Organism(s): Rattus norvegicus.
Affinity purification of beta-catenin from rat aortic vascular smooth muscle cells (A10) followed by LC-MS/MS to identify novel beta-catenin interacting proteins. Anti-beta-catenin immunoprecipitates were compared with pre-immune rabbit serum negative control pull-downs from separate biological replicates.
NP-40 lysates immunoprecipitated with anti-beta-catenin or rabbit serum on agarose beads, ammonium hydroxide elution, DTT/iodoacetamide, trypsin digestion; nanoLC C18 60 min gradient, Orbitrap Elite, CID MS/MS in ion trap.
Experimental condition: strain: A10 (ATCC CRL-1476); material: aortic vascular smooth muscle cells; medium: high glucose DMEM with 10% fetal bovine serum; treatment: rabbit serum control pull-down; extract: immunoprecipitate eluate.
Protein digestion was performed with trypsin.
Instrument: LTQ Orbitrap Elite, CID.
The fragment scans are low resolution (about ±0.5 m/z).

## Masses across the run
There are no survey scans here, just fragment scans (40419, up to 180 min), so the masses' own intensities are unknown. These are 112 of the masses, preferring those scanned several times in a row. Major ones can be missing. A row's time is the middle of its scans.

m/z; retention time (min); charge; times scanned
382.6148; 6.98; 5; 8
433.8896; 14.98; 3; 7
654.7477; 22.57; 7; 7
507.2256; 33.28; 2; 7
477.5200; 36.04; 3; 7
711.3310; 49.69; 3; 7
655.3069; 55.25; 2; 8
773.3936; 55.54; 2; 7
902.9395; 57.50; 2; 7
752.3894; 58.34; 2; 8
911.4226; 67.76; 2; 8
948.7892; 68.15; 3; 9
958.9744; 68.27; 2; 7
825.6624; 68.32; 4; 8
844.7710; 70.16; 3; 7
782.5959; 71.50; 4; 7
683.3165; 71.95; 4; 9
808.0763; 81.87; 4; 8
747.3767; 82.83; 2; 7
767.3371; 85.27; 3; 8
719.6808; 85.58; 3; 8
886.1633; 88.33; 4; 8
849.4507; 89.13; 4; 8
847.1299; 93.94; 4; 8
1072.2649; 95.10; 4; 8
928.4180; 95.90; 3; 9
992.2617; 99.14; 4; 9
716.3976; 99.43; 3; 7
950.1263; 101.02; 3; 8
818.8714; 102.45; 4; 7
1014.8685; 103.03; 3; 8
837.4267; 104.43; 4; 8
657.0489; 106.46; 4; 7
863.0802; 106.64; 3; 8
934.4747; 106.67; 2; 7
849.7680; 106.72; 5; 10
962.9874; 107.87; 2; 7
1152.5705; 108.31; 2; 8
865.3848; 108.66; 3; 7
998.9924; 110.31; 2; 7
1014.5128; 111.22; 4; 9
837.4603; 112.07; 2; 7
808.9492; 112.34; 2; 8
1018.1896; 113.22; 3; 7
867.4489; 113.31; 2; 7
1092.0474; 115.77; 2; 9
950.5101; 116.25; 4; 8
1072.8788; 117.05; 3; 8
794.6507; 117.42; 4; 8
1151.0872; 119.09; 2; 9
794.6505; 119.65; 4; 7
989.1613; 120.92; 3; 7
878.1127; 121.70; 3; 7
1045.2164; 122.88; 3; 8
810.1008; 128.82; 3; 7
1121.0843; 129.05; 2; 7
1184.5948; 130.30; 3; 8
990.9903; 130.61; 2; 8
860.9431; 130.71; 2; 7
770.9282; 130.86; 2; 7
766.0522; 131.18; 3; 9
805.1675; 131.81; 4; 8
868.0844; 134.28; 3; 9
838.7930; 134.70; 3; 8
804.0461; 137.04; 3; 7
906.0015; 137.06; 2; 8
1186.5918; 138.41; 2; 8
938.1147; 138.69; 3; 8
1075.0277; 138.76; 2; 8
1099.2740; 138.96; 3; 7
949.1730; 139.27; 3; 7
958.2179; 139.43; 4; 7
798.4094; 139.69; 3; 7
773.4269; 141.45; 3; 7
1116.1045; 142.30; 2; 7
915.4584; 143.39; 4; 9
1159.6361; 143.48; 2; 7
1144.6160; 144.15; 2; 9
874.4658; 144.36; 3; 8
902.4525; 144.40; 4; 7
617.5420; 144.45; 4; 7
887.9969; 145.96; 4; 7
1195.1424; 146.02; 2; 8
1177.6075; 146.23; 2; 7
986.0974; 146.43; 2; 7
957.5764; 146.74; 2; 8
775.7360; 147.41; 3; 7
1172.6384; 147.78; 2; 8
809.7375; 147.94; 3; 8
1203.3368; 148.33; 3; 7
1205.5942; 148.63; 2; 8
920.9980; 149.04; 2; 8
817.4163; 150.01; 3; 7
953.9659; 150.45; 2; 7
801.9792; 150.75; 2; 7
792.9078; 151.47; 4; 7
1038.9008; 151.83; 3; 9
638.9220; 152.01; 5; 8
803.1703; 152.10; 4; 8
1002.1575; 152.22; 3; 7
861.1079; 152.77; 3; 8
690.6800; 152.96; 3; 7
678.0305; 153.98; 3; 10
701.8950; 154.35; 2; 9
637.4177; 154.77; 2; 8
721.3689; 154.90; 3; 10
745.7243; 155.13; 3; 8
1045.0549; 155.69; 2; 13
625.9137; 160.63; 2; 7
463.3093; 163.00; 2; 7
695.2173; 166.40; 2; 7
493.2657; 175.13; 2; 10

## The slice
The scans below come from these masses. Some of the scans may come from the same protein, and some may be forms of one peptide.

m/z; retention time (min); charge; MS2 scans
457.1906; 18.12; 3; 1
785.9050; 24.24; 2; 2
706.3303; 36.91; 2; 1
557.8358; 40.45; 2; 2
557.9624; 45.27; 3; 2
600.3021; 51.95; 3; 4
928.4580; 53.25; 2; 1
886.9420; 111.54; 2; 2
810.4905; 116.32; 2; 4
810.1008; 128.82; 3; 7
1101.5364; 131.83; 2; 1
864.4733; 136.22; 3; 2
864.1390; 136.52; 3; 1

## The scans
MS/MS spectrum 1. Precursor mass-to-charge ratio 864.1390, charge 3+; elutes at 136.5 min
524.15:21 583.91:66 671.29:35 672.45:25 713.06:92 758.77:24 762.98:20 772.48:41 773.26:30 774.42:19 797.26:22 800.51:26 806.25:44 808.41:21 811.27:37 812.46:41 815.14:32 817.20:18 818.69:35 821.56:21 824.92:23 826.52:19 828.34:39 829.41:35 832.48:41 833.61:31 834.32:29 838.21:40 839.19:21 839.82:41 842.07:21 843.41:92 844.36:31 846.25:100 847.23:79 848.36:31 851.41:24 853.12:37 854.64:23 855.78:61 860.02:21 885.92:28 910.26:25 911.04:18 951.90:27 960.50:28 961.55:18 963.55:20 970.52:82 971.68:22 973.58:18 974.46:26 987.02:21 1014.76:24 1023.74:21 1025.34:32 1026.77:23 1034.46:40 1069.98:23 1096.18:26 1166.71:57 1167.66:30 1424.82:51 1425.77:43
Best candidate: LFNSPLKPLADLDPVVVTFWYR
Confidence: good
Source protein: Cyclin-dependent kinase 8 (Cdk8, A0A8I5ZVW8)
Explained peaks:
713.06	b13++
970.52	y7
583.91	y9++
1166.71	y9
1424.82	b13
1425.77	b13 isotope
772.48	y5
1034.46	b19++
811.27	b15++
671.29	y4
1167.66	y9 isotope
960.50	b18++ or y16++
800.51	b7
910.26	b17++
971.68	y7 isotope
826.52	y21+++

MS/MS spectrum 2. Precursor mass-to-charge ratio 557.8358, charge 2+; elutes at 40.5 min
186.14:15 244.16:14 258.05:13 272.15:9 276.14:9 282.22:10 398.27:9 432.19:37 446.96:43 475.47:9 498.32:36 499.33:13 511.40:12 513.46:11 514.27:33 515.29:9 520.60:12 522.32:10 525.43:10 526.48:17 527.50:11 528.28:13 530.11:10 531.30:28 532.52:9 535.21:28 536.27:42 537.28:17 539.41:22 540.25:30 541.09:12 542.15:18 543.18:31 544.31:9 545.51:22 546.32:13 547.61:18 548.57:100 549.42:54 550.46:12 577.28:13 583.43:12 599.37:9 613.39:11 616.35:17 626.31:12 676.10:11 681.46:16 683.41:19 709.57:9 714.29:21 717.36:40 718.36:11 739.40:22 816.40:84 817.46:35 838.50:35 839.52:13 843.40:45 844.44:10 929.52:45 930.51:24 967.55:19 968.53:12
Best candidate: [Carbamidomethyl]-KLVWVPSTK
Confidence: good
Source protein: Myosin-9 (Myh9, Q62812)
Explained peaks:
548.57	prec-H2O++
816.40	y7
929.52	y8
717.36	y6
432.19	y4
817.46	y7 isotope
531.30	y5
930.51	y8 isotope
683.41	b5
186.14	b1
718.36	y6 isotope
282.22	b2-NH3
398.27	b3

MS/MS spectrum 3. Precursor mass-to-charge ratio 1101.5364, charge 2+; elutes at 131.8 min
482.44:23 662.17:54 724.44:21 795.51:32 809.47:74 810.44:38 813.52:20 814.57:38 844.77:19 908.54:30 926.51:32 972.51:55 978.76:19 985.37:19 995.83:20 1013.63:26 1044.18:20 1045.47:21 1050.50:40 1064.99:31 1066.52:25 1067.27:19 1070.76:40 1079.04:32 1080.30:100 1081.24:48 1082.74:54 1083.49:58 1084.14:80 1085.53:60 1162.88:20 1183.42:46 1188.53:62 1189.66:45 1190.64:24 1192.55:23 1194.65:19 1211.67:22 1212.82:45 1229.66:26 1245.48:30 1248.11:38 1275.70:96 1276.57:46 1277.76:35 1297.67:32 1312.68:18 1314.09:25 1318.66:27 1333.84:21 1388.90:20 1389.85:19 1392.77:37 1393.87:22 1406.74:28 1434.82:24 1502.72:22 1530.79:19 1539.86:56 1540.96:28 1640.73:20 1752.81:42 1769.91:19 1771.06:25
Best candidate: ALTVWELISSEYFTEEQR as its M+1 isotope
Confidence: tentative
Not ruled out: ALTVWELISSEYFTEEQ[Deamidated]R [speculative]
The extra dalton could be deamidation or an isotope peak.
Source protein: Plectin (Plec, P30427)
Explained peaks for the leading candidate:
1275.70	y10
809.47	y6
1188.53	y9
1539.86	b13
972.51	y7
1276.57	y10 isotope
1189.66	y9 isotope
810.44	y6 isotope
1392.77	b12
795.51	b7-H2O
926.51	b8
908.54	b8-H2O
1540.96	b13 isotope
1229.66	b11
1013.63	b9
1771.06	b15 isotope
1211.67	b11-H2O
1393.87	b12 isotope
813.52	b7
1640.73	b14
1769.91	b15

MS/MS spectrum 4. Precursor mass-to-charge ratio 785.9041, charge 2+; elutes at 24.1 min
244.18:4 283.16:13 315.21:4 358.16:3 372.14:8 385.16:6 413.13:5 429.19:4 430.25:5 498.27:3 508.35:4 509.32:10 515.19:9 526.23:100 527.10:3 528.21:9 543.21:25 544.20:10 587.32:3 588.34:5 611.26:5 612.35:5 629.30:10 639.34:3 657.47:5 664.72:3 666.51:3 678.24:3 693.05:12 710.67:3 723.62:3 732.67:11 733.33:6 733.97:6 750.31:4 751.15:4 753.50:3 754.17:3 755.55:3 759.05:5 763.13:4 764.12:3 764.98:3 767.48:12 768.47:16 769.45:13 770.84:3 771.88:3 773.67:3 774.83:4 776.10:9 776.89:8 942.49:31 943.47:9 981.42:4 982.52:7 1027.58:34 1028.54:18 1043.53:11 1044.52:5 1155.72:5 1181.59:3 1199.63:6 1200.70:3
Best candidate: [Carbamidomethyl]-TVGNVTPPAQM[Oxidation]VQR
Confidence: tentative
Source protein: RNA-binding protein 7 (Rbm7, A6J4A0), if the peptide is right
Explained peaks:
942.49	y8
1043.53	y9
629.30	b6
943.47	y8 isotope
528.21	b5
385.16	y3-NH3
612.35	b6-NH3
611.26	b6-H2O
1044.52	y9 isotope
657.47	y12++
315.21	b3
429.19	b4

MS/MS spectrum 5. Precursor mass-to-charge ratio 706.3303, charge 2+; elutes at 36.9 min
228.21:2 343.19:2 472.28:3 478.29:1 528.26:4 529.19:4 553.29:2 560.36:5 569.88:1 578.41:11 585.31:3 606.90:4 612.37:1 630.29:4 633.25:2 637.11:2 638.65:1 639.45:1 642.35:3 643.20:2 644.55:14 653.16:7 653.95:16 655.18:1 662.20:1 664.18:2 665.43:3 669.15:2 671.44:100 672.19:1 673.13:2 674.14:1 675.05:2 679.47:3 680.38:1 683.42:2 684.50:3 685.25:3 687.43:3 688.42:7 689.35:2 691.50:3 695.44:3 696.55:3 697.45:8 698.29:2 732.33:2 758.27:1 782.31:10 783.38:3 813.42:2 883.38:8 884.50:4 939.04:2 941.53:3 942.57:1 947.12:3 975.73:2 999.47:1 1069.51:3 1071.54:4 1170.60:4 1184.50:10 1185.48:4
Best candidate: [Carbamidomethyl]-VADWTGATYQDK
Confidence: fair
Source protein: Eukaryotic translation initiation factor 3 subunit D (Eif3d, Q6AYK8), if the peptide is right
Explained peaks:
1184.50	y10
782.31	y7
697.45	prec-H2O++
883.38	y8
529.19	b4
1185.48	y10 isotope
884.50	y8 isotope
630.29	b5
1069.51	y9
687.43	b6
783.38	y7 isotope
343.19	b3
553.29	y4
758.27	b7

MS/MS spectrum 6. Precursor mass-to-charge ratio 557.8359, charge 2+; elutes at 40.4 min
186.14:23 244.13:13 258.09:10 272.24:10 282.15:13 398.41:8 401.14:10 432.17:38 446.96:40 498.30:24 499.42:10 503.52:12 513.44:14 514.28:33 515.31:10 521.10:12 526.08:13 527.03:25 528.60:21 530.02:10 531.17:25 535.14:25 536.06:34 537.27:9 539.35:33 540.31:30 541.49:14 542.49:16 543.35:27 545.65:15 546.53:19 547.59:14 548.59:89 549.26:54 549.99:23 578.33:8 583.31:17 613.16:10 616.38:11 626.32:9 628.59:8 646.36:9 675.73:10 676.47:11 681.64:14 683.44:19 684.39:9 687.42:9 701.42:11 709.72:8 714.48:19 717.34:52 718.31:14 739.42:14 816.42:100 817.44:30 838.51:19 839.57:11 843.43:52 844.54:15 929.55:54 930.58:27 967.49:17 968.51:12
The same precursor as scan 2 and at about the same time. Recurring here: scan 2's b1, b5, y4, y5, y6, y7 and y8.
Best candidate: [Carbamidomethyl]-KLVWVPSTK
Confidence: good
Source protein: Myosin-9 (Myh9, Q62812)
Explained peaks:
816.42	y7
548.59	prec-H2O++
929.55	y8
717.34	y6
432.17	y4
514.28	y5-NH3
817.44	y7 isotope
930.58	y8 isotope
531.17	y5
186.14	b1
683.44	b5
718.31	y6 isotope
282.15	b2-NH3
515.31	y5-NH3 isotope
684.39	b5 isotope

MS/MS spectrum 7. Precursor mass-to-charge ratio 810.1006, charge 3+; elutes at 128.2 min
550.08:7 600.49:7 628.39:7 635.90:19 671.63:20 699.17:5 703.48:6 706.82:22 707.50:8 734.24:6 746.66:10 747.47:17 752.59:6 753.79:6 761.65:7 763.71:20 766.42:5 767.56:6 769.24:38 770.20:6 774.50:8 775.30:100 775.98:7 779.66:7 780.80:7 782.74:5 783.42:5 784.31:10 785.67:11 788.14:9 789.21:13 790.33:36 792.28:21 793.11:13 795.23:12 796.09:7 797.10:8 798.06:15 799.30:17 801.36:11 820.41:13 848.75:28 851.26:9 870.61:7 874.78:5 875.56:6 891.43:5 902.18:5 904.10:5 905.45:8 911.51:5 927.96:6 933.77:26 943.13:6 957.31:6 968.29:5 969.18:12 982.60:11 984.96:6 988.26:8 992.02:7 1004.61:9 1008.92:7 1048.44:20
Best candidate: DLSAAGIGLLAAATQSLSM[Carbamidomethyl]PASLGR
Confidence: tentative
Source protein: Matrin-3 (Matr3, P43244), if the peptide is right
Explained peaks:
982.60	b11
628.39	b7
875.56	y8
911.51	b10

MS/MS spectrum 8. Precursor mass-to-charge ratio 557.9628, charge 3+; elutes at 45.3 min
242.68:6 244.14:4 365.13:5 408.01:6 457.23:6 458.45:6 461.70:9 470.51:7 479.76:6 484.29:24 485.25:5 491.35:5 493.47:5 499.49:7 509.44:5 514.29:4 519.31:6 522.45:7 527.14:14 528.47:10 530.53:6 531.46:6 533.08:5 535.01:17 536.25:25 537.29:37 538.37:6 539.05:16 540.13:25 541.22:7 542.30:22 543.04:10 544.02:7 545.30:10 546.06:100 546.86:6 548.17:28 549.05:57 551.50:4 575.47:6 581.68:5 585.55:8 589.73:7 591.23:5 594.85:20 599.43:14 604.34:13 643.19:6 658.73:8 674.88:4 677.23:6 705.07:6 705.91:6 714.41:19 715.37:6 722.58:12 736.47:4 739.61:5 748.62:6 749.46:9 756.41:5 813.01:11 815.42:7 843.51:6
Best candidate: IFH[Carbamidomethyl]TVTTTDDPVIR
Confidence: tentative
Not ruled out: [Carbamidomethyl]-IFHTVTTTDDPVIR [speculative]
The peaks do not settle the modification site.
Source protein: Eukaryotic translation initiation factor 3 subunit D (Eif3d, Q6AYK8), if the peptide is right
Explained peaks for the leading candidate:
537.29	b9++
484.29	y4
594.85	b10++
714.41	y6
599.43	y5
528.47	b9-H2O++
749.46	b13++
815.42	y7
715.37	y6 isotope
756.41	b6
485.25	y4 isotope
509.44	y9++

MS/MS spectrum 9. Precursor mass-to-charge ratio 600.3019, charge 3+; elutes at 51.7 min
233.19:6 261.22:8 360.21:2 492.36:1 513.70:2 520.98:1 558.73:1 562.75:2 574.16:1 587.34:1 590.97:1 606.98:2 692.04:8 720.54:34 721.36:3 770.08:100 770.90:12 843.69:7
Best candidate: IFVGGIPHNC[Carbamidomethyl]GETELR
Confidence: good
Source protein: DAZ-associated protein 1 (Dazap1, A0A8J8XF56)
Explained peaks:
770.08	y14++
720.54	y13++
261.22	b2
843.69	y15++
233.19	a2
562.75	y15+++
360.21	b3
513.70	y14+++
587.34	b6

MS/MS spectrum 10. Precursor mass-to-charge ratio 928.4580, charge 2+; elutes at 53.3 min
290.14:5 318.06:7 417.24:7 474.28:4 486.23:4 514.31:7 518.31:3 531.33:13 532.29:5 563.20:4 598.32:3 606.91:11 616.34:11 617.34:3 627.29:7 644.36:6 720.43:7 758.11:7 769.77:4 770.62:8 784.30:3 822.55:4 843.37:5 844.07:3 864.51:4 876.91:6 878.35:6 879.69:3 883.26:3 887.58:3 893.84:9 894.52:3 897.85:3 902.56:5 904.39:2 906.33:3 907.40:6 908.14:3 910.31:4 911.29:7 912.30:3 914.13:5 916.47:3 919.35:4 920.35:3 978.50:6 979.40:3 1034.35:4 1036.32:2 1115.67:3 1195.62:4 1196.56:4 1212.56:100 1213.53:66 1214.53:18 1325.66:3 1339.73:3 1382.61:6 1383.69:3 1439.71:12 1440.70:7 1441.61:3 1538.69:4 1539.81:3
Compared with scan 9, the neutral mass is about 57.02 Da heavier. Shared peaks include scan 9's y15++. Moved by the same mass: scan 9's b2 to 318.06, b6 to 644.36.
Best candidate: [Carbamidomethyl]-IFVGGIPHNC[Carbamidomethyl]GETELR
Confidence: good
Source protein: DAZ-associated protein 1 (Dazap1, A0A8J8XF56)
Explained peaks:
1212.56	y10
1213.53	y10 isotope
531.33	b5
1439.71	y13 or b13
606.91	y10++
616.34	a6
318.06	b2
644.36	b6
978.50	y8
1382.61	y12
878.35	b8
290.14	a2
843.37	y15++
532.29	b5 isotope
1538.69	y14
864.51	y7
474.28	b4
518.31	y4
979.40	y8 isotope
1539.81	y14 isotope
1325.66	y11
1383.69	y12 isotope

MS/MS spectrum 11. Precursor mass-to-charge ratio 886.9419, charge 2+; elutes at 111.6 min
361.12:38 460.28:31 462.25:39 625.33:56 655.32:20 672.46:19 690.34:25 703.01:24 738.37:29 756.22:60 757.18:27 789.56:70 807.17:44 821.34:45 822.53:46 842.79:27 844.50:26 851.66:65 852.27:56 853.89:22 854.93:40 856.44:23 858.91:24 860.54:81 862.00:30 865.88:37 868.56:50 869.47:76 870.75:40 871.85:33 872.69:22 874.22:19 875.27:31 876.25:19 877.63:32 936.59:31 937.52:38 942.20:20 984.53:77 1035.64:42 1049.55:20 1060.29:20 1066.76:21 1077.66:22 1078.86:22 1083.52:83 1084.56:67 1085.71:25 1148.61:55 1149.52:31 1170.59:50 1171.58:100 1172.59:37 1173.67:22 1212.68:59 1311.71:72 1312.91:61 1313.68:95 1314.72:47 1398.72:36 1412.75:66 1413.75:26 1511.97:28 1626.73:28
Best candidate: [Carbamidomethyl]-FGVVTEVVM[Oxidation]IYDAEK
Confidence: fair
Source protein: DAZ-associated protein 1 (Dazap1, A0A8J8XF56), if the peptide is right
Explained peaks:
1313.68	y11
1083.52	y9
984.53	y8
1311.71	b11
789.56	b7
1084.56	y9 isotope
1412.75	y12
1212.68	y10
625.33	y5
1148.61	b10
1314.72	y11 isotope
1035.64	b9
462.25	y4
361.12	b3
1149.52	b10 isotope
460.28	b4
738.37	y6
1511.97	y13
1626.73	b14
1413.75	y12 isotope
690.34	b6
672.46	b6-H2O

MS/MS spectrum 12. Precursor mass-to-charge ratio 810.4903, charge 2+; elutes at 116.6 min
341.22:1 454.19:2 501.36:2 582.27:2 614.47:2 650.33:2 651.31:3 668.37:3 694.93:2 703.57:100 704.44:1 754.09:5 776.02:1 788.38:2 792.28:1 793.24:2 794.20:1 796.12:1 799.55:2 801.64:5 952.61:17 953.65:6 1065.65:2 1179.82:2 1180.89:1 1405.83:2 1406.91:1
Best candidate: ITPENLPQILLQLK
Confidence: firm
Source protein: Matrin-3 (Matr3, P43244)
Explained peaks:
703.57	y12++
952.61	y8
953.65	y8 isotope
801.64	prec-H2O++
754.09	y13++
668.37	b6
651.31	b6-NH3
1405.83	y12
650.33	b6-H2O
501.36	y4
614.47	y5
1406.91	y12 isotope

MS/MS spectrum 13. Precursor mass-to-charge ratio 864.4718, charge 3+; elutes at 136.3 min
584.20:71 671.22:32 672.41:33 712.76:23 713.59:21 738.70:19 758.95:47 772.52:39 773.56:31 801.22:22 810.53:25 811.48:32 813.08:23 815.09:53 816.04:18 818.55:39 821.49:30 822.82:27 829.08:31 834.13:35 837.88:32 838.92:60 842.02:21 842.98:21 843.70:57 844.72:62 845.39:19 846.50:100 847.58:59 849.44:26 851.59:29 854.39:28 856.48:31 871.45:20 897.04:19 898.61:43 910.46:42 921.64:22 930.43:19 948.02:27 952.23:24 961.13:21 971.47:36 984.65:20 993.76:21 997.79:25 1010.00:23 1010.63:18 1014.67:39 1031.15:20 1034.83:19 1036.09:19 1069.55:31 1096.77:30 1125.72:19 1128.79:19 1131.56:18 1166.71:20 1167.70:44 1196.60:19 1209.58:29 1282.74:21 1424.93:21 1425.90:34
Best candidate: none found

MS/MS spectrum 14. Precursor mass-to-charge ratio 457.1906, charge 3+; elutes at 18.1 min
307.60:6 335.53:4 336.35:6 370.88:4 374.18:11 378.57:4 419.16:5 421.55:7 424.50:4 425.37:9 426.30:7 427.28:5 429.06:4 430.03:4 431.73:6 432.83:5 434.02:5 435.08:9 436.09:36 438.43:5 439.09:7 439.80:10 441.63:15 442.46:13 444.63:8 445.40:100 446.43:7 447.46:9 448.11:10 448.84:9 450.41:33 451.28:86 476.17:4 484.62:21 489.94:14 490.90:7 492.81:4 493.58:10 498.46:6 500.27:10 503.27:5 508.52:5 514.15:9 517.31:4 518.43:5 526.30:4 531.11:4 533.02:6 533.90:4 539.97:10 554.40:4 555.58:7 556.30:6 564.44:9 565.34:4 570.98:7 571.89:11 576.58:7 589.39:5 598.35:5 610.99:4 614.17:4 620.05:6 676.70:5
Best candidate: QLEEAEEEAQR, carrying a calcium ion in place of two protons (+37.947 Da) at an undetermined site
Confidence: fair
Source protein: Myosin-9 (Myh9, Q62812), if the peptide is right
Explained peaks:
451.28	prec-H2O+++
436.09	y7++
374.18	y3
500.27	b4 or y8++

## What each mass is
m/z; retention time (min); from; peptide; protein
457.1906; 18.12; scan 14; QLEEAEEEAQR + a calcium ion in place of two protons (+37.947 Da) (site open) (uncertain); Myh9, if the peptide is right
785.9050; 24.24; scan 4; [Carbamidomethyl]-TVGNVTPPAQM[Oxidation]VQR (only a guess); Rbm7, if the peptide is right
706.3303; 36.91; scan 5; [Carbamidomethyl]-VADWTGATYQDK (uncertain); Eif3d, if the peptide is right
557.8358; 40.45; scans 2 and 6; [Carbamidomethyl]-KLVWVPSTK; Myh9
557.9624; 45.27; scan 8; IFH[Carbamidomethyl]TVTTTDDPVIR (only a guess); Eif3d, if the peptide is right
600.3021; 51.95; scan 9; IFVGGIPHNC[Carbamidomethyl]GETELR; Dazap1
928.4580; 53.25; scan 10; [Carbamidomethyl]-IFVGGIPHNC[Carbamidomethyl]GETELR; Dazap1
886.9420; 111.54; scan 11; [Carbamidomethyl]-FGVVTEVVM[Oxidation]IYDAEK (uncertain); Dazap1, if the peptide is right
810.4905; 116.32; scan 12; ITPENLPQILLQLK; Matr3
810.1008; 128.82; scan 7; DLSAAGIGLLAAATQSLSM[Carbamidomethyl]PASLGR (only a guess); Matr3, if the peptide is right
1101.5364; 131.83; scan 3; ALTVWELISSEYFTEEQR as its M+1 isotope (uncertain); Plec
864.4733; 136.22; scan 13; unassigned; -
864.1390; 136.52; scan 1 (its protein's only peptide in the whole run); LFNSPLKPLADLDPVVVTFWYR; Cdk8 (rests on one peptide)